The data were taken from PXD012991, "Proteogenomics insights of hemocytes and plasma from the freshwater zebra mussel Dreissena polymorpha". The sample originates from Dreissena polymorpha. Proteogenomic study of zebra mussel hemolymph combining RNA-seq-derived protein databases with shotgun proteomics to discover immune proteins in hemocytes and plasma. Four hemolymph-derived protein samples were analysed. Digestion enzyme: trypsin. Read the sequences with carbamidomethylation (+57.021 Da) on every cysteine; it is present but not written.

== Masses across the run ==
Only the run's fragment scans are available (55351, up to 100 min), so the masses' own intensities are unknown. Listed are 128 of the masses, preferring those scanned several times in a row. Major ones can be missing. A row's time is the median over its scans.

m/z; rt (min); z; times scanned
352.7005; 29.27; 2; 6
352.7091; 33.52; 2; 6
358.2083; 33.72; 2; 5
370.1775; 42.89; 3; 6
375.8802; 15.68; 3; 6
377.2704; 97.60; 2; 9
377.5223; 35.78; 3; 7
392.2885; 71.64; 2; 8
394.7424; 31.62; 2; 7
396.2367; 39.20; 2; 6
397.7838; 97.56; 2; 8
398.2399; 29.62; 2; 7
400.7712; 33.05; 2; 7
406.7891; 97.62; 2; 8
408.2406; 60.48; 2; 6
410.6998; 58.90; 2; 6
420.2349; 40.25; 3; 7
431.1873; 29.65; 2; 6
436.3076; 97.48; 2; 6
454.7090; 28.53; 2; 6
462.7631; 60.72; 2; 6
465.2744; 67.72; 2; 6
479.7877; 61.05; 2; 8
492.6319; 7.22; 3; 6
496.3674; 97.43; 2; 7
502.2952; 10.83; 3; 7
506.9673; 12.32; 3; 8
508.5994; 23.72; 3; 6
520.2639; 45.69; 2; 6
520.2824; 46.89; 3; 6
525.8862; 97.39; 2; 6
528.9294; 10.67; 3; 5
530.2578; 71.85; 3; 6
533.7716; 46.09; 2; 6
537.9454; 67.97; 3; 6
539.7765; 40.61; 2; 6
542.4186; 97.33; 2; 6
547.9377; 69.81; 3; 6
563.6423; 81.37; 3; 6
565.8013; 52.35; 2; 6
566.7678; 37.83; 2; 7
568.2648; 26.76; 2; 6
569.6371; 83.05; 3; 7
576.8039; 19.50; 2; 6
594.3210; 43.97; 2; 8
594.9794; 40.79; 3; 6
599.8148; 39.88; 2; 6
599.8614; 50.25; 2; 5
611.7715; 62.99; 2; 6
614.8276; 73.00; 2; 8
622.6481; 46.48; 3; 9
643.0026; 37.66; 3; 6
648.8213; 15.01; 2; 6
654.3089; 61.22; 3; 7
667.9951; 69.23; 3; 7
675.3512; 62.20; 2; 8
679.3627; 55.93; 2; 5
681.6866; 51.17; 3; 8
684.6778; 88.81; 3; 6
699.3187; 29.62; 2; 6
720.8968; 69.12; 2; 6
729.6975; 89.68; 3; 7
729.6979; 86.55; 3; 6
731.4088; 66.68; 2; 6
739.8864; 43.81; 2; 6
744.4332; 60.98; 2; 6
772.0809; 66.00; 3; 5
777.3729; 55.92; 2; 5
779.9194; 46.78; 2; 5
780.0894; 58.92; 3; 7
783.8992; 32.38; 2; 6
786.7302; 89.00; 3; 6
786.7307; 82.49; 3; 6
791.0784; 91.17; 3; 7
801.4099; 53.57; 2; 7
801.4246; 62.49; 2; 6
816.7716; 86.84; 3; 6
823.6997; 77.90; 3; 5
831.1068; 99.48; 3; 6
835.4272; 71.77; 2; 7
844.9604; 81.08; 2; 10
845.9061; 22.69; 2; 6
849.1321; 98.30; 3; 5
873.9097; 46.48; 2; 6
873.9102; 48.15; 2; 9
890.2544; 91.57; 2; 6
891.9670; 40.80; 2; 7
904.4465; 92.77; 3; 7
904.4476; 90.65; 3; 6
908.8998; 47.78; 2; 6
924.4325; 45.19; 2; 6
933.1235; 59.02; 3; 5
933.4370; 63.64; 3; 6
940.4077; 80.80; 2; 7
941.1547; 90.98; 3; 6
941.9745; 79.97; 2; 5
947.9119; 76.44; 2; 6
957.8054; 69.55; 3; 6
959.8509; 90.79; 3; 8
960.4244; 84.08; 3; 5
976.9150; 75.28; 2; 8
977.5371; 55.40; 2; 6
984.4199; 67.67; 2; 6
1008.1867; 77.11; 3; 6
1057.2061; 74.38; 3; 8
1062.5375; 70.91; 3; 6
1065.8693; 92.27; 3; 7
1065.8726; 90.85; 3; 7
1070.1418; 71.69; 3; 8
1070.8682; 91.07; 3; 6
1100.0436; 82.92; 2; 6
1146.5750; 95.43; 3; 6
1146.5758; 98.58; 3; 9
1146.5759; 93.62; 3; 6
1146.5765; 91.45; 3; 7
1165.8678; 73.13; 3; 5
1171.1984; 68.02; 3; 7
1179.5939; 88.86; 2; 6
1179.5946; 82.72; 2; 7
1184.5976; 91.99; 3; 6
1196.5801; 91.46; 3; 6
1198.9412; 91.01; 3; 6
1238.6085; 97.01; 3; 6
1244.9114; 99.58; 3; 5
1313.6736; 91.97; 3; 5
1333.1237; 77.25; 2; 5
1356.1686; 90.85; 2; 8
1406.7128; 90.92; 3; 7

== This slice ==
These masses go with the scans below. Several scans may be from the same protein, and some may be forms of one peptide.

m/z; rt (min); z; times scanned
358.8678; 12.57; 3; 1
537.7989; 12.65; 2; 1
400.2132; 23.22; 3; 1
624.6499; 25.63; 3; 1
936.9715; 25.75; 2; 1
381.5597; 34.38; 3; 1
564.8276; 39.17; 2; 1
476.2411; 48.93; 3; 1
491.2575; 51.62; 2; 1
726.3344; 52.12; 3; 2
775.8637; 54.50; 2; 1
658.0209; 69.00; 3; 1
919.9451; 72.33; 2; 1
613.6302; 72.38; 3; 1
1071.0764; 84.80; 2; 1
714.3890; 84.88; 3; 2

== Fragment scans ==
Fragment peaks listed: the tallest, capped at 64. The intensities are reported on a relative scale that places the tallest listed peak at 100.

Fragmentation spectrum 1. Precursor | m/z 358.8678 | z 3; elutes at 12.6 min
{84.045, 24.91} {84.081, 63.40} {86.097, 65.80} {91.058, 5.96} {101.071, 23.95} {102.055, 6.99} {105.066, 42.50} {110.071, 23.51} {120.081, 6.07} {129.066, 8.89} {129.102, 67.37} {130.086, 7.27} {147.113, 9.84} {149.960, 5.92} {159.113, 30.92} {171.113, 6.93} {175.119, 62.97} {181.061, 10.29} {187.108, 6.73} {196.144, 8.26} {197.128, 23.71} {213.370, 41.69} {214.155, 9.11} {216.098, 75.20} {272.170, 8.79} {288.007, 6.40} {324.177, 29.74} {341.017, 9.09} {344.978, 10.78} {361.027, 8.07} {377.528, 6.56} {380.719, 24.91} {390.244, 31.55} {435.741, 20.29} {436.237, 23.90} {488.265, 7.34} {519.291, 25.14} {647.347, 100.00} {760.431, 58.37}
Suggested sequence: VSQLGAESKR
Estimated probability: 0.99
Peak assignments:
{84.045, 24.91} [imm E-H2O] {84.081, 63.40} [imm K-NH3] {86.097, 65.80} [imm L/I] {91.058, 5.96} [none] {101.071, 23.95} [imm Q] {102.055, 6.99} [imm E] {105.066, 42.50} [none] {110.071, 23.51} [none] {120.081, 6.07} [none] {129.066, 8.89} [int(GA)] {129.102, 67.37} [none] {130.086, 7.27} [none] {147.113, 9.84} [none] {149.960, 5.92} [none] {159.113, 30.92} [a2] {171.113, 6.93} [int(LG)] {175.119, 62.97} [y1] {181.061, 10.29} [none] {187.108, 6.73} [b2] {196.144, 8.26} [none] {197.128, 23.71} [none] {213.370, 41.69} [none] {214.155, 9.11} [none] {216.098, 75.20} [int(SQ)] {272.170, 8.79} [none] {288.007, 6.40} [none] {324.177, 29.74} [y6++] {341.017, 9.09} [none] {344.978, 10.78} [none] {361.027, 8.07} [none] {377.528, 6.56} [none] {380.719, 24.91} [y7++] {390.244, 31.55} [y3] {435.741, 20.29} [y8-H2O++] {436.237, 23.90} [y8-NH3++] {488.265, 7.34} [y9++] {519.291, 25.14} [y4] {647.347, 100.00} [y6] {760.431, 58.37} [y7]

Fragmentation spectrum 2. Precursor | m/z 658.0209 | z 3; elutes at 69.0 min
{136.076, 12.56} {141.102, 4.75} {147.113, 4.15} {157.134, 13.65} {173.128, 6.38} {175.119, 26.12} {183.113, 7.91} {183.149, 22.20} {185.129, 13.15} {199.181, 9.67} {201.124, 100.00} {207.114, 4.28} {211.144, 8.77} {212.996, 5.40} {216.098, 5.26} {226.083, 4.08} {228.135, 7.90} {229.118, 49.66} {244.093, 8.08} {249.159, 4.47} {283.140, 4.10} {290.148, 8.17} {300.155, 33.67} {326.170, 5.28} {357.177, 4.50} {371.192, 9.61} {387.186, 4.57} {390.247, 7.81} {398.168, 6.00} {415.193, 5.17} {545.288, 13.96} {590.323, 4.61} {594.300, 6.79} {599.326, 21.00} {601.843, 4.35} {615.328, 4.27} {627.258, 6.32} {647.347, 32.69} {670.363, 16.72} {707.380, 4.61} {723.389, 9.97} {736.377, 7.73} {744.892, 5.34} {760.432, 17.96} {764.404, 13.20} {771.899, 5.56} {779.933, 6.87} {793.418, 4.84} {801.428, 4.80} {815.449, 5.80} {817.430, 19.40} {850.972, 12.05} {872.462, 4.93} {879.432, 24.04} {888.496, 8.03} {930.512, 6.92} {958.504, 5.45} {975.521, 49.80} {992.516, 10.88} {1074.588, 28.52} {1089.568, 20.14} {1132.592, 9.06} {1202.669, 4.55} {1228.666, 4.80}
Suggested sequence: none found

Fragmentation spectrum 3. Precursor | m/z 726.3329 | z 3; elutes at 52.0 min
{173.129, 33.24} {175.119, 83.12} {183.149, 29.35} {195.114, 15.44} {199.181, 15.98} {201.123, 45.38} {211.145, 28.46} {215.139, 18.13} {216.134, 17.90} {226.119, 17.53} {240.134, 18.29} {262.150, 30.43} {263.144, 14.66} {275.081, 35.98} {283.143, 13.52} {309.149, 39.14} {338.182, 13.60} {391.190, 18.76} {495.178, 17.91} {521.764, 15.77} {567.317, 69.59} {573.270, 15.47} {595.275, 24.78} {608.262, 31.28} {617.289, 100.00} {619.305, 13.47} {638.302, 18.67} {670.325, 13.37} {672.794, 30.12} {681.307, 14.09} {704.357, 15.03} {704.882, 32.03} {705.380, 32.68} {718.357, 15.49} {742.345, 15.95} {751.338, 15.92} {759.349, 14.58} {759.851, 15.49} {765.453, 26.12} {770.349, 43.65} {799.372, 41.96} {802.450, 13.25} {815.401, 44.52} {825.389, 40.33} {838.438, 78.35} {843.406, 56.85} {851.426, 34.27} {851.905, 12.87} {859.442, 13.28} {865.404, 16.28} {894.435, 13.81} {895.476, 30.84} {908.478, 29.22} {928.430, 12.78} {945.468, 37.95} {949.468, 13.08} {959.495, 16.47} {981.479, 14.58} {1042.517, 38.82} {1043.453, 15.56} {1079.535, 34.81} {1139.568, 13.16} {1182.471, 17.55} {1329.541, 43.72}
Suggested sequence: VTHWNPLFSDDEKICCR
Estimated probability: 0.99
Peak assignments:
{173.129, 33.24} [a2] {175.119, 83.12} [y1] {183.149, 29.35} [none] {195.114, 15.44} [none] {199.181, 15.98} [none] {201.123, 45.38} [b2] {211.145, 28.46} [none] {215.139, 18.13} [none] {216.134, 17.90} [none] {226.119, 17.53} [none] {240.134, 18.29} [none] {262.150, 30.43} [none] {263.144, 14.66} [none] {275.081, 35.98} [none] {283.143, 13.52} [none] {309.149, 39.14} [none] {338.182, 13.60} [b3] {391.190, 18.76} [none] {495.178, 17.91} [y3] {521.764, 15.77} [none] {567.317, 69.59} [none] {573.270, 15.47} [none] {595.275, 24.78} [none] {608.262, 31.28} [y4] {617.289, 100.00} [none] {619.305, 13.47} [none] {638.302, 18.67} [b5] {670.325, 13.37} [none] {672.794, 30.12} [none] {681.307, 14.09} [none] {704.357, 15.03} [none] {704.882, 32.03} [none] {705.380, 32.68} [none] {718.357, 15.49} [none] {742.345, 15.95} [none] {751.338, 15.92} [none] {759.349, 14.58} [none] {759.851, 15.49} [none] {765.453, 26.12} [none] {770.349, 43.65} [y12++] {799.372, 41.96} [none] {802.450, 13.25} [none] {815.401, 44.52} [none] {825.389, 40.33} [none] {838.438, 78.35} [none] {843.406, 56.85} [none] {851.426, 34.27} [none] {851.905, 12.87} [none] {859.442, 13.28} [none] {865.404, 16.28} [y6] {894.435, 13.81} [none] {895.476, 30.84} [none] {908.478, 29.22} [none] {928.430, 12.78} [none] {945.468, 37.95} [none] {949.468, 13.08} [none] {959.495, 16.47} [none] {981.479, 14.58} [none] {1042.517, 38.82} [none] {1043.453, 15.56} [none] {1079.535, 34.81} [none] {1139.568, 13.16} [none] {1182.471, 17.55} [y9] {1329.541, 43.72} [y10]

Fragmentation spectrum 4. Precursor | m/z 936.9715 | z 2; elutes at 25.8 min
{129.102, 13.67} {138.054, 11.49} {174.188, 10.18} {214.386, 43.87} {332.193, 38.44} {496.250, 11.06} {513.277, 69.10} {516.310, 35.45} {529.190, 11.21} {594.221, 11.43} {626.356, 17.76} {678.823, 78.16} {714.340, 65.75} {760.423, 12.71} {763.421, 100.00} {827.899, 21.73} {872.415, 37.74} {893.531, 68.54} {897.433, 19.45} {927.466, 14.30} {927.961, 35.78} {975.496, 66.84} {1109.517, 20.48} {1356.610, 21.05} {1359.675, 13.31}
Suggested sequence: RLQDIHPDHEDAINAK at M+1
Estimated probability: 0.99
Peak assignments:
{129.102, 13.67} [y1-H2O] {138.054, 11.49} [none] {174.188, 10.18} [none] {214.386, 43.87} [none] {332.193, 38.44} [y3] {496.250, 11.06} [b4-NH3] {513.277, 69.10} [b4] {516.310, 35.45} [y5] {529.190, 11.21} [none] {594.221, 11.43} [none] {626.356, 17.76} [b5] {678.823, 78.16} [b11++] {714.340, 65.75} [b12++] {760.423, 12.71} [none] {763.421, 100.00} [b6] {827.899, 21.73} [b14++] {872.415, 37.74} [none] {893.531, 68.54} [none] {897.433, 19.45} [y8] {927.466, 14.30} [p-H2O++] {927.961, 35.78} [p-NH3++] {975.496, 66.84} [b8] {1109.517, 20.48} [y10] {1356.610, 21.05} [b11] {1359.675, 13.31} [y12]

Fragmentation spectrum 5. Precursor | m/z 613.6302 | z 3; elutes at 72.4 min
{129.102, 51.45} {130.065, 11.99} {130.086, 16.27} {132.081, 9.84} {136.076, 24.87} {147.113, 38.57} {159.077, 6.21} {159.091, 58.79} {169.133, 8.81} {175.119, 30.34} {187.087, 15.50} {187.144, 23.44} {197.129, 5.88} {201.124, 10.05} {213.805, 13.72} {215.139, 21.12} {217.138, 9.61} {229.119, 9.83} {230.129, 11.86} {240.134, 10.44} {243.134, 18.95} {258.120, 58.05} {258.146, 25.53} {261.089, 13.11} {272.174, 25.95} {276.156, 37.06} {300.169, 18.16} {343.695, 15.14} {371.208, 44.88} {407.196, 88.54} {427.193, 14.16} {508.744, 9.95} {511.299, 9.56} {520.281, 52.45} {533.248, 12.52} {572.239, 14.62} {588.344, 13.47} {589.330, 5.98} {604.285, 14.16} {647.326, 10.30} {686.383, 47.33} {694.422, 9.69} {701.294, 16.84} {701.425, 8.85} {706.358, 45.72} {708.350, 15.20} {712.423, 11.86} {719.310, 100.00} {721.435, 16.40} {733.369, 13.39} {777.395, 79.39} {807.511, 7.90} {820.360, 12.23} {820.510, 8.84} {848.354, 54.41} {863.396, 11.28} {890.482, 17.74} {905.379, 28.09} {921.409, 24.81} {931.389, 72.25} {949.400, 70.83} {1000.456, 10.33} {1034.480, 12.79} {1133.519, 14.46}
Suggested sequence: FNRDADETIAWIMEK
Estimated probability: 0.99
Peak assignments:
{129.102, 51.45} [y1-H2O] {130.065, 11.99} [none] {130.086, 16.27} [y1-NH3] {132.081, 9.84} [none] {136.076, 24.87} [none] {147.113, 38.57} [y1] {159.077, 6.21} [none] {159.091, 58.79} [imm W] {169.133, 8.81} [none] {175.119, 30.34} [none] {187.087, 15.50} [none] {187.144, 23.44} [int(TI-CO)] {197.129, 5.88} [int(TI-H2O)] {201.124, 10.05} [none] {213.805, 13.72} [none] {215.139, 21.12} [int(TI)] {217.138, 9.61} [none] {229.119, 9.83} [none] {230.129, 11.86} [none] {240.134, 10.44} [none] {243.134, 18.95} [none] {258.120, 58.05} [b4-H2O++] {258.146, 25.53} [y2-H2O] {261.089, 13.11} [int(ME)] {272.174, 25.95} [int(WI-CO)] {276.156, 37.06} [y2] {300.169, 18.16} [int(WI)] {343.695, 15.14} [none] {371.208, 44.88} [int(IAW)] {407.196, 88.54} [y3] {427.193, 14.16} [none] {508.744, 9.95} [none] {511.299, 9.56} [none] {520.281, 52.45} [y4] {533.248, 12.52} [b4] {572.239, 14.62} [none] {588.344, 13.47} [none] {589.330, 5.98} [none] {604.285, 14.16} [b5] {647.326, 10.30} [none] {686.383, 47.33} [none] {694.422, 9.69} [none] {701.294, 16.84} [b6-H2O] {701.425, 8.85} [none] {706.358, 45.72} [y5] {708.350, 15.20} [none] {712.423, 11.86} [none] {719.310, 100.00} [b6] {721.435, 16.40} [none] {733.369, 13.39} [none] {777.395, 79.39} [y6] {807.511, 7.90} [none] {820.360, 12.23} [a7] {820.510, 8.84} [none] {848.354, 54.41} [b7] {863.396, 11.28} [none] {890.482, 17.74} [y7] {905.379, 28.09} [none] {921.409, 24.81} [a8] {931.389, 72.25} [b8-H2O] {949.400, 70.83} [b8] {1000.456, 10.33} [none] {1034.480, 12.79} [none] {1133.519, 14.46} [b10]

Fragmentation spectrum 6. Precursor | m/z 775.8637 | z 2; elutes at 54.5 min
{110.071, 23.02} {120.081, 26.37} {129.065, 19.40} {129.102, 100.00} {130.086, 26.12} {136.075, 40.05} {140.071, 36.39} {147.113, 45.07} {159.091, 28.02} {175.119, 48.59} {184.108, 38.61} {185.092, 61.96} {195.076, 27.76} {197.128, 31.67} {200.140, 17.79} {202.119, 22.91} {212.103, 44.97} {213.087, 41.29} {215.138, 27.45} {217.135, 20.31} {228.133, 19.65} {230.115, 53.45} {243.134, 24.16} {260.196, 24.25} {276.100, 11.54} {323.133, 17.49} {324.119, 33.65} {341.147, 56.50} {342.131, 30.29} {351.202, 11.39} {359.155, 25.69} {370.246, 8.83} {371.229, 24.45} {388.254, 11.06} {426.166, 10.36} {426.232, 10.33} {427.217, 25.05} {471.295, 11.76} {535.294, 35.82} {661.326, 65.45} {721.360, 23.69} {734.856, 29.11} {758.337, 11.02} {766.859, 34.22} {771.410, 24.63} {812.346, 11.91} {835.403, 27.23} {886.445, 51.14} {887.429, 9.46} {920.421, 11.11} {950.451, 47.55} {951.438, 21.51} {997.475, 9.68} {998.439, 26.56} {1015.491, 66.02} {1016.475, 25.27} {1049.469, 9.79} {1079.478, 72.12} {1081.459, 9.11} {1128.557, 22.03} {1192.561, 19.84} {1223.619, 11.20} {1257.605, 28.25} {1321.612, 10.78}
Suggested sequence: QTEIEDNWM(ox)QLK
Estimated probability: 0.99
Peak assignments:
{110.071, 23.02} [none] {120.081, 26.37} [none] {129.065, 19.40} [none] {129.102, 100.00} [y1-H2O] {130.086, 26.12} [y1-NH3] {136.075, 40.05} [none] {140.071, 36.39} [none] {147.113, 45.07} [y1] {159.091, 28.02} [imm W] {175.119, 48.59} [none] {184.108, 38.61} [none] {185.092, 61.96} [none] {195.076, 27.76} [none] {197.128, 31.67} [none] {200.140, 17.79} [none] {202.119, 22.91} [a2] {212.103, 44.97} [b2-H2O] {213.087, 41.29} [b2-NH3] {215.138, 27.45} [int(EI-CO)] {217.135, 20.31} [none] {228.133, 19.65} [none] {230.115, 53.45} [b2] {243.134, 24.16} [int(EI)] {260.196, 24.25} [y2] {276.100, 11.54} [int(M(ox)Q)] {323.133, 17.49} [none] {324.119, 33.65} [none] {341.147, 56.50} [b3-H2O] {342.131, 30.29} [b3-NH3] {351.202, 11.39} [none] {359.155, 25.69} [b3] {370.246, 8.83} [y3-H2O] {371.229, 24.45} [y3-NH3] {388.254, 11.06} [y3] {426.166, 10.36} [none] {426.232, 10.33} [none] {427.217, 25.05} [none] {471.295, 11.76} [y4-CH4SO] {535.294, 35.82} [y4] {661.326, 65.45} [none] {721.360, 23.69} [y5] {734.856, 29.11} [none] {758.337, 11.02} [none] {766.859, 34.22} [p-H2O++] {771.410, 24.63} [y6-CH4SO] {812.346, 11.91} [b7-H2O] {835.403, 27.23} [y6] {886.445, 51.14} [y7-CH4SO] {887.429, 9.46} [none] {920.421, 11.11} [none] {950.451, 47.55} [y7] {951.438, 21.51} [none] {997.475, 9.68} [none] {998.439, 26.56} [b8-H2O] {1015.491, 66.02} [none] {1016.475, 25.27} [none] {1049.469, 9.79} [none] {1079.478, 72.12} [y8] {1081.459, 9.11} [none] {1128.557, 22.03} [none] {1192.561, 19.84} [y9] {1223.619, 11.20} [none] {1257.605, 28.25} [y10-CH4SO] {1321.612, 10.78} [y10]

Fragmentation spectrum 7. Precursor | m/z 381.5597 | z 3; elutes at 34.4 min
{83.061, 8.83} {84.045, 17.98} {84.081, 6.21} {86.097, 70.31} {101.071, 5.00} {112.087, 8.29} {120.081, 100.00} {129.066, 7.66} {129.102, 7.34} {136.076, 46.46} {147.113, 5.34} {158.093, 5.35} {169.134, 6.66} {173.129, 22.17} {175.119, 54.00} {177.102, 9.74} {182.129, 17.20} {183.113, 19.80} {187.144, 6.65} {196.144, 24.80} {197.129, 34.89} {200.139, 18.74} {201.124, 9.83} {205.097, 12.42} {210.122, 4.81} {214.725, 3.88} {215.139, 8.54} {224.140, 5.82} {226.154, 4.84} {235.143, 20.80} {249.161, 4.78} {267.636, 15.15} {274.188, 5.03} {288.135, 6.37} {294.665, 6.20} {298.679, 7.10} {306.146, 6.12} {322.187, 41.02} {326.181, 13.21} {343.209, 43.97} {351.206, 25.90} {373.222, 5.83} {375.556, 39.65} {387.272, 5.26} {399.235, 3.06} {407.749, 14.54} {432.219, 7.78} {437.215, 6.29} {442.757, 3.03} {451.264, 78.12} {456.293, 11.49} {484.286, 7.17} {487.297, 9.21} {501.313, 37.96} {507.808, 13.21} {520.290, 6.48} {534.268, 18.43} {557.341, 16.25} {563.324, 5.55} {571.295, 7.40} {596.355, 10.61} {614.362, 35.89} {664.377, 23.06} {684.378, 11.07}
Suggested sequence: QLSLLRQER
Estimated probability: 0.99
Peak assignments:
{83.061, 8.83} [none] {84.045, 17.98} [imm E-H2O] {84.081, 6.21} [none] {86.097, 70.31} [imm L/I] {101.071, 5.00} [a1] {112.087, 8.29} [imm R-NH3] {120.081, 100.00} [none] {129.066, 7.66} [none] {129.102, 7.34} [none] {136.076, 46.46} [none] {147.113, 5.34} [none] {158.093, 5.35} [y1-NH3] {169.134, 6.66} [none] {173.129, 22.17} [none] {175.119, 54.00} [y1] {177.102, 9.74} [none] {182.129, 17.20} [none] {183.113, 19.80} [none] {187.144, 6.65} [none] {196.144, 24.80} [none] {197.129, 34.89} [none] {200.139, 18.74} [none] {201.124, 9.83} [none] {205.097, 12.42} [none] {210.122, 4.81} [none] {214.725, 3.88} [none] {215.139, 8.54} [none] {224.140, 5.82} [b2-H2O] {226.154, 4.84} [none] {235.143, 20.80} [none] {249.161, 4.78} [none] {267.636, 15.15} [none] {274.188, 5.03} [none] {288.135, 6.37} [none] {294.665, 6.20} [y4++] {298.679, 7.10} [none] {306.146, 6.12} [none] {322.187, 41.02} [none] {326.181, 13.21} [none] {343.209, 43.97} [none] {351.206, 25.90} [y5++] {373.222, 5.83} [none] {375.556, 39.65} [p-H2O+++] {387.272, 5.26} [none] {399.235, 3.06} [y6-NH3++] {407.749, 14.54} [y6++] {432.219, 7.78} [y3] {437.215, 6.29} [none] {442.757, 3.03} [none] {451.264, 78.12} [y7++] {456.293, 11.49} [none] {484.286, 7.17} [none] {487.297, 9.21} [none] {501.313, 37.96} [none] {507.808, 13.21} [y8++] {520.290, 6.48} [none] {534.268, 18.43} [none] {557.341, 16.25} [none] {563.324, 5.55} [none] {571.295, 7.40} [y4-NH3] {596.355, 10.61} [none] {614.362, 35.89} [none] {664.377, 23.06} [none] {684.378, 11.07} [y5-NH3]

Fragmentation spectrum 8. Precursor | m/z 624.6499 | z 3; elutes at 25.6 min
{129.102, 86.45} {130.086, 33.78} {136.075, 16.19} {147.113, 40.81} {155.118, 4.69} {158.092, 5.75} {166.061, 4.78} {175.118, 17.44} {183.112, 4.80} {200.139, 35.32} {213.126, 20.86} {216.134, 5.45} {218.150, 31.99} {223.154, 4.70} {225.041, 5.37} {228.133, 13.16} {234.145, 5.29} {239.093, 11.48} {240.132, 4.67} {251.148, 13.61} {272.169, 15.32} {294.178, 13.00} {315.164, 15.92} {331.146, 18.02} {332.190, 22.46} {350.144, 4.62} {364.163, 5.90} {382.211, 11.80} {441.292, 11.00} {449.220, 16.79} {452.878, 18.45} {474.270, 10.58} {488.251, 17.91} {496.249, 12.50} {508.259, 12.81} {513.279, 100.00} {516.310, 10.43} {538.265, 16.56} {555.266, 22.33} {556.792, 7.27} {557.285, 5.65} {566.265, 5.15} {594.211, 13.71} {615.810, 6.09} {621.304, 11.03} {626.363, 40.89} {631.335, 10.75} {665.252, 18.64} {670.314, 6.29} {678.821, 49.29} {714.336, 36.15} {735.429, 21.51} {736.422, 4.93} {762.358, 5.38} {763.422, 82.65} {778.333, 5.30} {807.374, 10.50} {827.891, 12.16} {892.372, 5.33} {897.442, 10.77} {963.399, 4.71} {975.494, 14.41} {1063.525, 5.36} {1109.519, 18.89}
Suggested sequence: RLQDIHPDHEDAINAK
Estimated probability: 0.99
Peak assignments:
{129.102, 86.45} [y1-H2O] {130.086, 33.78} [y1-NH3] {136.075, 16.19} [none] {147.113, 40.81} [y1] {155.118, 4.69} [none] {158.092, 5.75} [none] {166.061, 4.78} [none] {175.118, 17.44} [none] {183.112, 4.80} [none] {200.139, 35.32} [y2-H2O] {213.126, 20.86} [none] {216.134, 5.45} [none] {218.150, 31.99} [y2] {223.154, 4.70} [int(IH-CO)] {225.041, 5.37} [none] {228.133, 13.16} [int(IN)] {234.145, 5.29} [none] {239.093, 11.48} [none] {240.132, 4.67} [none] {251.148, 13.61} [int(IH)] {272.169, 15.32} [none] {294.178, 13.00} [none] {315.164, 15.92} [y3-NH3] {331.146, 18.02} [none] {332.190, 22.46} [y3] {350.144, 4.62} [int(HPD)] {364.163, 5.90} [none] {382.211, 11.80} [b6++] {441.292, 11.00} [none] {449.220, 16.79} [y8++] {452.878, 18.45} [none] {474.270, 10.58} [none] {488.251, 17.91} [b8++] {496.249, 12.50} [b4-NH3] {508.259, 12.81} [none] {513.279, 100.00} [b4] {516.310, 10.43} [y5] {538.265, 16.56} [none] {555.266, 22.33} [y10++] {556.792, 7.27} [b9++] {557.285, 5.65} [none] {566.265, 5.15} [none] {594.211, 13.71} [int(PDHED)] {615.810, 6.09} [none] {621.304, 11.03} [b10++] {626.363, 40.89} [b5] {631.335, 10.75} [y6] {665.252, 18.64} [int(PDHEDA)] {670.314, 6.29} [b11-NH3++] {678.821, 49.29} [b11++] {714.336, 36.15} [b12++] {735.429, 21.51} [a6] {736.422, 4.93} [none] {762.358, 5.38} [b13-NH3++] {763.422, 82.65} [b6] {778.333, 5.30} [none] {807.374, 10.50} [none] {827.891, 12.16} [b14++] {892.372, 5.33} [none] {897.442, 10.77} [y8] {963.399, 4.71} [none] {975.494, 14.41} [b8] {1063.525, 5.36} [none] {1109.519, 18.89} [y10]

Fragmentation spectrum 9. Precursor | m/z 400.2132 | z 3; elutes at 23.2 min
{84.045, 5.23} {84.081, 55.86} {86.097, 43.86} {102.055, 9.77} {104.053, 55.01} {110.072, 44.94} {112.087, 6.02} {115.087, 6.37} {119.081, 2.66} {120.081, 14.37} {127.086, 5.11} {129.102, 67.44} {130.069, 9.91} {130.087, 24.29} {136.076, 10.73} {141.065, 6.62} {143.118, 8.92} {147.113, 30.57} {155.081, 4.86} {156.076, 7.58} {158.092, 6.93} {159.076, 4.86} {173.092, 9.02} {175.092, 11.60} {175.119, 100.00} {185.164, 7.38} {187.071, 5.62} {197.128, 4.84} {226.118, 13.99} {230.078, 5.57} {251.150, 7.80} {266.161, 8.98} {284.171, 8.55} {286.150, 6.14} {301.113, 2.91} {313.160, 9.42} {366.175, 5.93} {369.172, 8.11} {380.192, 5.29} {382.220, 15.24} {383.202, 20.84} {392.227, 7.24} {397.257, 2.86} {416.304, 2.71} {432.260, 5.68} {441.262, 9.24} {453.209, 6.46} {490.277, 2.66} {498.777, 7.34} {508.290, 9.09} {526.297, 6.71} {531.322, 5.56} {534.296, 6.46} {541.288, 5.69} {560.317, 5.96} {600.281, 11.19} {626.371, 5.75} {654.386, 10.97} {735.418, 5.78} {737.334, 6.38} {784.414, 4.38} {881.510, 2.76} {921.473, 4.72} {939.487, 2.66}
Suggested sequence: MADGGLKELHK
Estimated probability: 0.99
Peak assignments:
{84.045, 5.23} [imm E-H2O] {84.081, 55.86} [imm K-NH3] {86.097, 43.86} [imm L/I] {102.055, 9.77} [imm E] {104.053, 55.01} [imm M] {110.072, 44.94} [imm H] {112.087, 6.02} [none] {115.087, 6.37} [none] {119.081, 2.66} [none] {120.081, 14.37} [none] {127.086, 5.11} [none] {129.102, 67.44} [y1-H2O] {130.069, 9.91} [none] {130.087, 24.29} [y1-NH3] {136.076, 10.73} [none] {141.065, 6.62} [none] {143.118, 8.92} [none] {147.113, 30.57} [y1] {155.081, 4.86} [none] {156.076, 7.58} [none] {158.092, 6.93} [none] {159.076, 4.86} [none] {173.092, 9.02} [none] {175.092, 11.60} [a2] {175.119, 100.00} [none] {185.164, 7.38} [none] {187.071, 5.62} [none] {197.128, 4.84} [none] {226.118, 13.99} [none] {230.078, 5.57} [int(DGG)] {251.150, 7.80} [none] {266.161, 8.98} [y2-H2O] {284.171, 8.55} [y2] {286.150, 6.14} [none] {301.113, 2.91} [int(ADGG)] {313.160, 9.42} [none] {366.175, 5.93} [none] {369.172, 8.11} [none] {380.192, 5.29} [int(ELH)] {382.220, 15.24} [none] {383.202, 20.84} [none] {392.227, 7.24} [none] {397.257, 2.86} [y3] {416.304, 2.71} [none] {432.260, 5.68} [y8-H2O++] {441.262, 9.24} [y8++] {453.209, 6.46} [none] {490.277, 2.66} [none] {498.777, 7.34} [y9++] {508.290, 9.09} [y4-H2O] {526.297, 6.71} [y4] {531.322, 5.56} [none] {534.296, 6.46} [y10++] {541.288, 5.69} [none] {560.317, 5.96} [none] {600.281, 11.19} [none] {626.371, 5.75} [none] {654.386, 10.97} [y5] {735.418, 5.78} [none] {737.334, 6.38} [none] {784.414, 4.38} [none] {881.510, 2.76} [y8] {921.473, 4.72} [none] {939.487, 2.66} [none]

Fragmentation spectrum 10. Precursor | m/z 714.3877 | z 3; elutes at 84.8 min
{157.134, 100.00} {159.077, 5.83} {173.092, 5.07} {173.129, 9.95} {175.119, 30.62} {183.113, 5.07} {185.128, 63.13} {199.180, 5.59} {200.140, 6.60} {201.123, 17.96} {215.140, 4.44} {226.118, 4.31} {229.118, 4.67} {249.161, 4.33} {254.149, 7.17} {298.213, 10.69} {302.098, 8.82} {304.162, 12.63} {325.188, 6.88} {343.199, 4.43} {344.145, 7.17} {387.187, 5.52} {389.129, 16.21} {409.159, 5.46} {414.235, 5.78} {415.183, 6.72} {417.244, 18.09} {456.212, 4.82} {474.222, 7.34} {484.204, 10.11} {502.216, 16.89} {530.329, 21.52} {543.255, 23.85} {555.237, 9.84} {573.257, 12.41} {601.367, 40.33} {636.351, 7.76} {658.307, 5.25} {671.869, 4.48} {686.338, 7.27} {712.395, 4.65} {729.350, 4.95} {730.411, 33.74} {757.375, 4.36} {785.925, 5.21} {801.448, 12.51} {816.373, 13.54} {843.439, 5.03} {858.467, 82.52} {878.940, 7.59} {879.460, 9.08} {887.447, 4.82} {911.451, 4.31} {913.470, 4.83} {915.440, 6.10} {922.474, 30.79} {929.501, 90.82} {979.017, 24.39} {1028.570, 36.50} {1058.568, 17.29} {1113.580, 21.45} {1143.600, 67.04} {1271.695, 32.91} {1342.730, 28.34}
Suggested sequence: AIISADDLAKDVAGAEALLER
Estimated probability: 0.99
Peak assignments:
{157.134, 100.00} [a2] {159.077, 5.83} [int(SA)] {173.092, 5.07} [none] {173.129, 9.95} [int(IS-CO)] {175.119, 30.62} [y1] {183.113, 5.07} [int(IS-H2O)] {185.128, 63.13} [b2] {199.180, 5.59} [none] {200.140, 6.60} [int(AK)] {201.123, 17.96} [int(IS)] {215.140, 4.44} [none] {226.118, 4.31} [none] {229.118, 4.67} [int(DL)] {249.161, 4.33} [none] {254.149, 7.17} [none] {298.213, 10.69} [b3] {302.098, 8.82} [int(ADD)] {304.162, 12.63} [y2] {325.188, 6.88} [none] {343.199, 4.43} [int(KDV)] {344.145, 7.17} [int(DDL)] {387.187, 5.52} [int(ISAD)] {389.129, 16.21} [int(SADD)] {409.159, 5.46} [none] {414.235, 5.78} [int(AKDV)] {415.183, 6.72} [int(ADDL)] {417.244, 18.09} [y3] {456.212, 4.82} [none] {474.222, 7.34} [none] {484.204, 10.11} [none] {502.216, 16.89} [none] {530.329, 21.52} [y4] {543.255, 23.85} [none] {555.237, 9.84} [none] {573.257, 12.41} [none] {601.367, 40.33} [y5] {636.351, 7.76} [y12++] {658.307, 5.25} [none] {671.869, 4.48} [y13++] {686.338, 7.27} [b7] {712.395, 4.65} [y6-H2O] {729.350, 4.95} [none] {730.411, 33.74} [y6] {757.375, 4.36} [none] {785.925, 5.21} [y15++] {801.448, 12.51} [y7] {816.373, 13.54} [none] {843.439, 5.03} [y16++] {858.467, 82.52} [y8] {878.940, 7.59} [none] {879.460, 9.08} [none] {887.447, 4.82} [none] {911.451, 4.31} [none] {913.470, 4.83} [y18-H2O++] {915.440, 6.10} [none] {922.474, 30.79} [y18++] {929.501, 90.82} [y9] {979.017, 24.39} [y19++] {1028.570, 36.50} [y10] {1058.568, 17.29} [none] {1113.580, 21.45} [b11] {1143.600, 67.04} [y11] {1271.695, 32.91} [y12] {1342.730, 28.34} [y13]

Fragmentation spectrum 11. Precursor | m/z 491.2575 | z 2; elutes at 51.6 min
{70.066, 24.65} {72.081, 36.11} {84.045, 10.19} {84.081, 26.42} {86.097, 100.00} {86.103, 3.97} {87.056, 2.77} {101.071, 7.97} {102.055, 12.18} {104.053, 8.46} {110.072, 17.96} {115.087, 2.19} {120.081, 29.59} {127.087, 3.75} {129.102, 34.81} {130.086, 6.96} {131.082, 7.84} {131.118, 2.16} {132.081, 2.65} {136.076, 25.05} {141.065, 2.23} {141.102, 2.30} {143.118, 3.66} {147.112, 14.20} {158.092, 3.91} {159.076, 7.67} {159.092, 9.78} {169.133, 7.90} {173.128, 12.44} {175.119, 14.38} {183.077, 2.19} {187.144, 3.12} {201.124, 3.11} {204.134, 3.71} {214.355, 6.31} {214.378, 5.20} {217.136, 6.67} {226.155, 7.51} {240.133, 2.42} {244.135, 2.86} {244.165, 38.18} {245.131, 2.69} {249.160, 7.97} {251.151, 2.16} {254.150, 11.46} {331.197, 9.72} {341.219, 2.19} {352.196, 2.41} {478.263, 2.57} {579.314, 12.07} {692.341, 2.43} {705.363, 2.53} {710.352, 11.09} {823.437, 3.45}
Suggested sequence: ASLMTFSPK
Estimated probability: 0.99
Peak assignments:
{70.066, 24.65} [imm P] {72.081, 36.11} [none] {84.045, 10.19} [none] {84.081, 26.42} [imm K-NH3] {86.097, 100.00} [imm L/I] {86.103, 3.97} [none] {87.056, 2.77} [none] {101.071, 7.97} [none] {102.055, 12.18} [none] {104.053, 8.46} [imm M] {110.072, 17.96} [none] {115.087, 2.19} [none] {120.081, 29.59} [imm F] {127.087, 3.75} [none] {129.102, 34.81} [y1-H2O] {130.086, 6.96} [y1-NH3] {131.082, 7.84} [a2] {131.118, 2.16} [none] {132.081, 2.65} [none] {136.076, 25.05} [none] {141.065, 2.23} [b2-H2O] {141.102, 2.30} [none] {143.118, 3.66} [none] {147.112, 14.20} [y1] {158.092, 3.91} [none] {159.076, 7.67} [b2] {159.092, 9.78} [none] {169.133, 7.90} [none] {173.128, 12.44} [int(SL-CO)] {175.119, 14.38} [none] {183.077, 2.19} [none] {187.144, 3.12} [none] {201.124, 3.11} [int(SL)] {204.134, 3.71} [none] {214.355, 6.31} [none] {214.378, 5.20} [none] {217.136, 6.67} [int(LM-CO)] {226.155, 7.51} [y2-H2O] {240.133, 2.42} [none] {244.135, 2.86} [none] {244.165, 38.18} [y2] {245.131, 2.69} [int(LM)] {249.160, 7.97} [none] {251.151, 2.16} [none] {254.150, 11.46} [b3-H2O] {331.197, 9.72} [y3] {341.219, 2.19} [none] {352.196, 2.41} [none] {478.263, 2.57} [y4] {579.314, 12.07} [y5] {692.341, 2.43} [y6-H2O] {705.363, 2.53} [none] {710.352, 11.09} [y6] {823.437, 3.45} [y7]

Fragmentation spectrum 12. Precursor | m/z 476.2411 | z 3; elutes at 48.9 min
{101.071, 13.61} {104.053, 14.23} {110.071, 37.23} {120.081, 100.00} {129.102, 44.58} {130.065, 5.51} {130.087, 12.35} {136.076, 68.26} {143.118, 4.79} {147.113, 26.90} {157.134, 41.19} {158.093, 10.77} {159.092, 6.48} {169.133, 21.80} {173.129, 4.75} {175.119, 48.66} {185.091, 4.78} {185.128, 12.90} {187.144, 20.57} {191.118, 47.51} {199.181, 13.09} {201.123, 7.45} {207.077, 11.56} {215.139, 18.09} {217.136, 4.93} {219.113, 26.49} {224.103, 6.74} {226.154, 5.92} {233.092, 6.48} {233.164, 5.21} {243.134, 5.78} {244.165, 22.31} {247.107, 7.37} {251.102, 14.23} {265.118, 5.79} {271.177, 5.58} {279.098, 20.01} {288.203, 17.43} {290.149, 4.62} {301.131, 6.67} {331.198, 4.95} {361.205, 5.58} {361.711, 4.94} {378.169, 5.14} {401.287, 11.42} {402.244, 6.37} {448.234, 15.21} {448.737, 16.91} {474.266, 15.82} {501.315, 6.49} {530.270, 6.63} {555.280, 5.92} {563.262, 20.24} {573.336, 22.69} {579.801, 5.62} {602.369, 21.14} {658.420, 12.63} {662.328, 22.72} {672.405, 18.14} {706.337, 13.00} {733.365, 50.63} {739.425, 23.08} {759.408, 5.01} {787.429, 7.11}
Suggested sequence: NGPVYHIEWSPK
Estimated probability: 0.99
Peak assignments:
{101.071, 13.61} [none] {104.053, 14.23} [none] {110.071, 37.23} [imm H] {120.081, 100.00} [none] {129.102, 44.58} [y1-H2O] {130.065, 5.51} [none] {130.087, 12.35} [y1-NH3] {136.076, 68.26} [imm Y] {143.118, 4.79} [none] {147.113, 26.90} [y1] {157.134, 41.19} [none] {158.093, 10.77} [none] {159.092, 6.48} [imm W] {169.133, 21.80} [none] {173.129, 4.75} [none] {175.119, 48.66} [none] {185.091, 4.78} [none] {185.128, 12.90} [none] {187.144, 20.57} [none] {191.118, 47.51} [none] {199.181, 13.09} [none] {201.123, 7.45} [none] {207.077, 11.56} [none] {215.139, 18.09} [none] {217.136, 4.93} [none] {219.113, 26.49} [none] {224.103, 6.74} [none] {226.154, 5.92} [y2-H2O] {233.092, 6.48} [none] {233.164, 5.21} [none] {243.134, 5.78} [none] {244.165, 22.31} [y2] {247.107, 7.37} [none] {251.102, 14.23} [none] {265.118, 5.79} [none] {271.177, 5.58} [none] {279.098, 20.01} [none] {288.203, 17.43} [none] {290.149, 4.62} [none] {301.131, 6.67} [none] {331.198, 4.95} [y3] {361.205, 5.58} [none] {361.711, 4.94} [none] {378.169, 5.14} [none] {401.287, 11.42} [none] {402.244, 6.37} [none] {448.234, 15.21} [none] {448.737, 16.91} [y7++] {474.266, 15.82} [none] {501.315, 6.49} [none] {530.270, 6.63} [y8++] {555.280, 5.92} [none] {563.262, 20.24} [none] {573.336, 22.69} [none] {579.801, 5.62} [y9++] {602.369, 21.14} [none] {658.420, 12.63} [none] {662.328, 22.72} [none] {672.405, 18.14} [none] {706.337, 13.00} [none] {733.365, 50.63} [none] {739.425, 23.08} [none] {759.408, 5.01} [y6] {787.429, 7.11} [none]

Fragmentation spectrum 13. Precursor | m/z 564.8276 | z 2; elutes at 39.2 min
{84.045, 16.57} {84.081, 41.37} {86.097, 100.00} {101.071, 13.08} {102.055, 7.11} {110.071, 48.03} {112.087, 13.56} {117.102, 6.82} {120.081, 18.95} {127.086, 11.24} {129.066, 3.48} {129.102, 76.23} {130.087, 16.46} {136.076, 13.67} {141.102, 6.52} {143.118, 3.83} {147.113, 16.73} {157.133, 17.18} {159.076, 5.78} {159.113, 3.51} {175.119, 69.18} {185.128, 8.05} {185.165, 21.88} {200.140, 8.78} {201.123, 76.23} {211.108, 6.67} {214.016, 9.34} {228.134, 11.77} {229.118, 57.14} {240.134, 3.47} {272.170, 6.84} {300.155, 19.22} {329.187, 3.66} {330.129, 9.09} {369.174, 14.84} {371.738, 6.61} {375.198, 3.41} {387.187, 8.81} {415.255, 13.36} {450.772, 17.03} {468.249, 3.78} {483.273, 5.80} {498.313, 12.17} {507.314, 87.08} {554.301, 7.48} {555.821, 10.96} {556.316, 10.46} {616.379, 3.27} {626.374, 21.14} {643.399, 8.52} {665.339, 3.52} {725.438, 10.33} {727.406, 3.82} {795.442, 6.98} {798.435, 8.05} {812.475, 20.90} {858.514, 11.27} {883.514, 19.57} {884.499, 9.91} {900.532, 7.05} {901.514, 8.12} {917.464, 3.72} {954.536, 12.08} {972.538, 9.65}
Suggested sequence: DLASVQALRR
Estimated probability: 0.99
Peak assignments:
{84.045, 16.57} [imm Q-NH3] {84.081, 41.37} [none] {86.097, 100.00} [imm L/I] {101.071, 13.08} [imm Q] {102.055, 7.11} [none] {110.071, 48.03} [none] {112.087, 13.56} [imm R-NH3] {117.102, 6.82} [none] {120.081, 18.95} [none] {127.086, 11.24} [none] {129.066, 3.48} [none] {129.102, 76.23} [none] {130.087, 16.46} [none] {136.076, 13.67} [none] {141.102, 6.52} [none] {143.118, 3.83} [none] {147.113, 16.73} [none] {157.133, 17.18} [int(LA-CO)] {159.076, 5.78} [int(AS)] {159.113, 3.51} [none] {175.119, 69.18} [y1] {185.128, 8.05} [int(LA)] {185.165, 21.88} [none] {200.140, 8.78} [int(VQ-CO)] {201.123, 76.23} [a2] {211.108, 6.67} [b2-H2O] {214.016, 9.34} [none] {228.134, 11.77} [int(VQ)] {229.118, 57.14} [b2] {240.134, 3.47} [none] {272.170, 6.84} [none] {300.155, 19.22} [b3] {329.187, 3.66} [none] {330.129, 9.09} [none] {369.174, 14.84} [b4-H2O] {371.738, 6.61} [y6++] {375.198, 3.41} [none] {387.187, 8.81} [b4] {415.255, 13.36} [y7++] {450.772, 17.03} [y8++] {468.249, 3.78} [b5-H2O] {483.273, 5.80} [none] {498.313, 12.17} [y4-NH3] {507.314, 87.08} [y9++] {554.301, 7.48} [none] {555.821, 10.96} [p-H2O++] {556.316, 10.46} [p-NH3++] {616.379, 3.27} [none] {626.374, 21.14} [y5-NH3] {643.399, 8.52} [y5] {665.339, 3.52} [none] {725.438, 10.33} [y6-NH3] {727.406, 3.82} [none] {795.442, 6.98} [none] {798.435, 8.05} [b8] {812.475, 20.90} [y7-NH3] {858.514, 11.27} [none] {883.514, 19.57} [y8-NH3] {884.499, 9.91} [none] {900.532, 7.05} [y8] {901.514, 8.12} [none] {917.464, 3.72} [none] {954.536, 12.08} [b9] {972.538, 9.65} [none]

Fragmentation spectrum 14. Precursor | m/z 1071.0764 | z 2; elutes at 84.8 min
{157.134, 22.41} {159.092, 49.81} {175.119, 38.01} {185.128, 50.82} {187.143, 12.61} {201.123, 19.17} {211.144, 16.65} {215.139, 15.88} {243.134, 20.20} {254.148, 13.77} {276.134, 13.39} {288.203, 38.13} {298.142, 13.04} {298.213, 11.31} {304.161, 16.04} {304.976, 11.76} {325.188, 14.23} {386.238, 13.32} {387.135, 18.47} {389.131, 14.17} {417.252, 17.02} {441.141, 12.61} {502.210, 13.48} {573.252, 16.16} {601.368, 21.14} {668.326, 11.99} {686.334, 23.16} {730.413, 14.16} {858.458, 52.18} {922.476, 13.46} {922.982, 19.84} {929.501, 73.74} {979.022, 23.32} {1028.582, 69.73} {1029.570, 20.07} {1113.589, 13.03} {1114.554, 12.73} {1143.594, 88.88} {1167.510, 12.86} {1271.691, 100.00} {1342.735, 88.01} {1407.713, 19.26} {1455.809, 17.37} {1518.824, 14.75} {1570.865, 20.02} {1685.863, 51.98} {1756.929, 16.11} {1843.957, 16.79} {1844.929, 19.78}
The same neutral mass as scan 10, in a different charge state and at about the same time. Shared peaks include that scan's y8, y9, y10, y11, y12, y13, y18++ and y19++.
Suggested sequence: AIISADDLAKDVAGAEALLER
Estimated probability: 0.99
Peak assignments:
{157.134, 22.41} [a2] {159.092, 49.81} [none] {175.119, 38.01} [y1] {185.128, 50.82} [b2] {187.143, 12.61} [none] {201.123, 19.17} [int(IS)] {211.144, 16.65} [none] {215.139, 15.88} [int(LE-CO)] {243.134, 20.20} [int(LE)] {254.148, 13.77} [none] {276.134, 13.39} [none] {288.203, 38.13} [none] {298.142, 13.04} [none] {298.213, 11.31} [b3] {304.161, 16.04} [y2] {304.976, 11.76} [none] {325.188, 14.23} [none] {386.238, 13.32} [none] {387.135, 18.47} [none] {389.131, 14.17} [int(SADD)] {417.252, 17.02} [y3] {441.141, 12.61} [none] {502.210, 13.48} [none] {573.252, 16.16} [none] {601.368, 21.14} [y5] {668.326, 11.99} [b7-H2O] {686.334, 23.16} [b7] {730.413, 14.16} [y6] {858.458, 52.18} [y8] {922.476, 13.46} [y18++] {922.982, 19.84} [y18++ isotope] {929.501, 73.74} [y9] {979.022, 23.32} [y19++] {1028.582, 69.73} [y10] {1029.570, 20.07} [none] {1113.589, 13.03} [b11] {1114.554, 12.73} [none] {1143.594, 88.88} [y11] {1167.510, 12.86} [none] {1271.691, 100.00} [y12] {1342.735, 88.01} [y13] {1407.713, 19.26} [none] {1455.809, 17.37} [y14] {1518.824, 14.75} [none] {1570.865, 20.02} [y15] {1685.863, 51.98} [y16] {1756.929, 16.11} [y17] {1843.957, 16.79} [y18] {1844.929, 19.78} [none]

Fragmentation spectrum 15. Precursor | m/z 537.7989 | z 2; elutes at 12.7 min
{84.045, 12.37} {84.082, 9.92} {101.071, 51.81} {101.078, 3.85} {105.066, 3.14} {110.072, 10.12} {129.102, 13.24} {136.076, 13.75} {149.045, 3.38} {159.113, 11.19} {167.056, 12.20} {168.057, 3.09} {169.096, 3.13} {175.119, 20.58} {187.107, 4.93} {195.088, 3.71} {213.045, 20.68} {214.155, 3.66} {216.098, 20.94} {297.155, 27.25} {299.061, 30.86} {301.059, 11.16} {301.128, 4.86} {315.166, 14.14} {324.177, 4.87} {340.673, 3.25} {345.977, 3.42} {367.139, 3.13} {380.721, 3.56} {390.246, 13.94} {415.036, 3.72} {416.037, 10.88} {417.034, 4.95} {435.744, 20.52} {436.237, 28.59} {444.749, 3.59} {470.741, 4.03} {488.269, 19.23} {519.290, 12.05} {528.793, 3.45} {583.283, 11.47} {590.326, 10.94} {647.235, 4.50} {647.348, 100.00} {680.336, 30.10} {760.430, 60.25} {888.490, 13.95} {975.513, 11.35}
Same neutral mass as scan 1, at another charge and at about the same time. Shared peaks include that scan's y1, y3, y4, y6, y6++, y7, y7++ and y9++.
Suggested sequence: VSQLGAESKR
Estimated probability: 0.99
Peak assignments:
{84.045, 12.37} [imm E-H2O] {84.082, 9.92} [imm K-NH3] {101.071, 51.81} [imm Q] {101.078, 3.85} [none] {105.066, 3.14} [none] {110.072, 10.12} [none] {129.102, 13.24} [none] {136.076, 13.75} [none] {149.045, 3.38} [none] {159.113, 11.19} [a2] {167.056, 12.20} [none] {168.057, 3.09} [none] {169.096, 3.13} [b2-H2O] {175.119, 20.58} [y1] {187.107, 4.93} [b2] {195.088, 3.71} [none] {213.045, 20.68} [none] {214.155, 3.66} [none] {216.098, 20.94} [int(SQ)] {297.155, 27.25} [b3-H2O] {299.061, 30.86} [none] {301.059, 11.16} [none] {301.128, 4.86} [none] {315.166, 14.14} [b3] {324.177, 4.87} [y6++] {340.673, 3.25} [none] {345.977, 3.42} [none] {367.139, 3.13} [none] {380.721, 3.56} [y7++] {390.246, 13.94} [y3] {415.036, 3.72} [none] {416.037, 10.88} [none] {417.034, 4.95} [none] {435.744, 20.52} [y8-H2O++] {436.237, 28.59} [y8-NH3++] {444.749, 3.59} [y8++] {470.741, 4.03} [none] {488.269, 19.23} [y9++] {519.290, 12.05} [y4] {528.793, 3.45} [p-H2O++] {583.283, 11.47} [none] {590.326, 10.94} [y5] {647.235, 4.50} [none] {647.348, 100.00} [y6] {680.336, 30.10} [none] {760.430, 60.25} [y7] {888.490, 13.95} [y8] {975.513, 11.35} [y9]

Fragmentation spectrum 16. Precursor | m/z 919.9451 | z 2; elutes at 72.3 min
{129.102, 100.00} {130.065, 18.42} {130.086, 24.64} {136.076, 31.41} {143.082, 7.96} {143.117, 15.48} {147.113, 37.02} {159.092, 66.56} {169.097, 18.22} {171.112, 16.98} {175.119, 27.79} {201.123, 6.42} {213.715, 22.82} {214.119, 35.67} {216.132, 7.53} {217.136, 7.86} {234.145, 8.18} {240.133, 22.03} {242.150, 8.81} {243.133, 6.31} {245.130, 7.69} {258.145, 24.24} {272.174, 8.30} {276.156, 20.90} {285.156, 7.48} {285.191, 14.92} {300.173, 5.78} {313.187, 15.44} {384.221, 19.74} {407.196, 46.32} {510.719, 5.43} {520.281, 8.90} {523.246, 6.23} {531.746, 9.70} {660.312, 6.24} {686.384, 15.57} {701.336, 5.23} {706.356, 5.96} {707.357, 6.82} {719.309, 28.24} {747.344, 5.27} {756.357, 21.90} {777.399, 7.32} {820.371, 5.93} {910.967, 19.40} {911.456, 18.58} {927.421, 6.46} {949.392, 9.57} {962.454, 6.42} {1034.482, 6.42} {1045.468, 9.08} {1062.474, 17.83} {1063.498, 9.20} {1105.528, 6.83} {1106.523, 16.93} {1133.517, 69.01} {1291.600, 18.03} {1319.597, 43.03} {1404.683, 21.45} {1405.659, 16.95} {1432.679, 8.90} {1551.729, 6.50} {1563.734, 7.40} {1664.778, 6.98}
The same neutral mass as scan 5, at another charge and at about the same time. The peaks in common include that scan's b8, b10, y1, y2, y3, y4, y5 and y6.
Suggested sequence: FNRDADETIAWIMEK
Estimated probability: 0.99
Peak assignments:
{129.102, 100.00} [y1-H2O] {130.065, 18.42} [none] {130.086, 24.64} [y1-NH3] {136.076, 31.41} [none] {143.082, 7.96} [none] {143.117, 15.48} [none] {147.113, 37.02} [y1] {159.092, 66.56} [imm W] {169.097, 18.22} [none] {171.112, 16.98} [none] {175.119, 27.79} [none] {201.123, 6.42} [none] {213.715, 22.82} [none] {214.119, 35.67} [none] {216.132, 7.53} [none] {217.136, 7.86} [int(IM-CO)] {234.145, 8.18} [none] {240.133, 22.03} [none] {242.150, 8.81} [none] {243.133, 6.31} [none] {245.130, 7.69} [int(IM)] {258.145, 24.24} [y2-H2O] {272.174, 8.30} [int(WI-CO)] {276.156, 20.90} [y2] {285.156, 7.48} [none] {285.191, 14.92} [none] {300.173, 5.78} [int(WI)] {313.187, 15.44} [none] {384.221, 19.74} [none] {407.196, 46.32} [y3] {510.719, 5.43} [none] {520.281, 8.90} [y4] {523.246, 6.23} [none] {531.746, 9.70} [b9++] {660.312, 6.24} [b11++] {686.384, 15.57} [none] {701.336, 5.23} [none] {706.356, 5.96} [y5] {707.357, 6.82} [none] {719.309, 28.24} [b6] {747.344, 5.27} [none] {756.357, 21.90} [none] {777.399, 7.32} [y6] {820.371, 5.93} [none] {910.967, 19.40} [none] {911.456, 18.58} [none] {927.421, 6.46} [none] {949.392, 9.57} [b8] {962.454, 6.42} [none] {1034.482, 6.42} [none] {1045.468, 9.08} [b9-NH3] {1062.474, 17.83} [b9] {1063.498, 9.20} [none] {1105.528, 6.83} [a10] {1106.523, 16.93} [none] {1133.517, 69.01} [b10] {1291.600, 18.03} [a11] {1319.597, 43.03} [b11] {1404.683, 21.45} [a12] {1405.659, 16.95} [none] {1432.679, 8.90} [b12] {1551.729, 6.50} [none] {1563.734, 7.40} [b13] {1664.778, 6.98} [none]

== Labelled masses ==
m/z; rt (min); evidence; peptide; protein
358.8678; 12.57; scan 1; VSQLGAESKR; Uncharacterized protein (A0A9D3Y057)
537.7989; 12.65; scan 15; VSQLGAESKR; Uncharacterized protein (A0A9D3Y057)
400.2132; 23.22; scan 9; MADGGLKELHK; Uncharacterized protein (A0A9D4KMS4)
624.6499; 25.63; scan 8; RLQDIHPDHEDAINAK; Uncharacterized protein (A0A9D3Y057)
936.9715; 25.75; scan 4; RLQDIHPDHEDAINAK at M+1; Uncharacterized protein (A0A9D3Y057)
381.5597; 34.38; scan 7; QLSLLRQER; Uncharacterized protein (A0A9D3Y057)
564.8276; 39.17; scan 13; DLASVQALRR; Uncharacterized protein (A0A9D3Y057)
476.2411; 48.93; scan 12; NGPVYHIEWSPK; Eukaryotic translation initiation factor 2A (A0A9D4G2I4)
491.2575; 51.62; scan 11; ASLMTFSPK; Eukaryotic translation initiation factor 2A (A0A9D4G2I4)
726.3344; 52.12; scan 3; VTHWNPLFSDDEKICCR; Eukaryotic translation initiation factor 2A (A0A9D4G2I4)
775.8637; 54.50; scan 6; QTEIEDNWM(ox)QLK; Uncharacterized protein (A0A9D3Y057)
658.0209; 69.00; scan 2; unlabelled; -
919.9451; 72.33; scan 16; FNRDADETIAWIMEK; Uncharacterized protein (A0A9D3Y057)
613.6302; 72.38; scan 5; FNRDADETIAWIMEK; Uncharacterized protein (A0A9D3Y057)
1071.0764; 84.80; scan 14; AIISADDLAKDVAGAEALLER; Uncharacterized protein (A0A9D3Y057)
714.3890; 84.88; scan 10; AIISADDLAKDVAGAEALLER; Uncharacterized protein (A0A9D3Y057)

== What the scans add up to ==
- Scans 1, 4, 5, 6, 7, 8, 10, 13, 14, 15 and 16: 7 peptides of Uncharacterized protein (DPMN_194383, A0A9D3Y057). These scans cover residues 125-133, 143-157, 169-178, 194-230 and 265-285 of its 295 residues.
- Scans 3, 11 and 12: 3 peptides of Eukaryotic translation initiation factor 2A (DPMN_134708, A0A9D4G2I4). These scans cover residues 75-83, 125-141 and 282-293 of its 339 residues.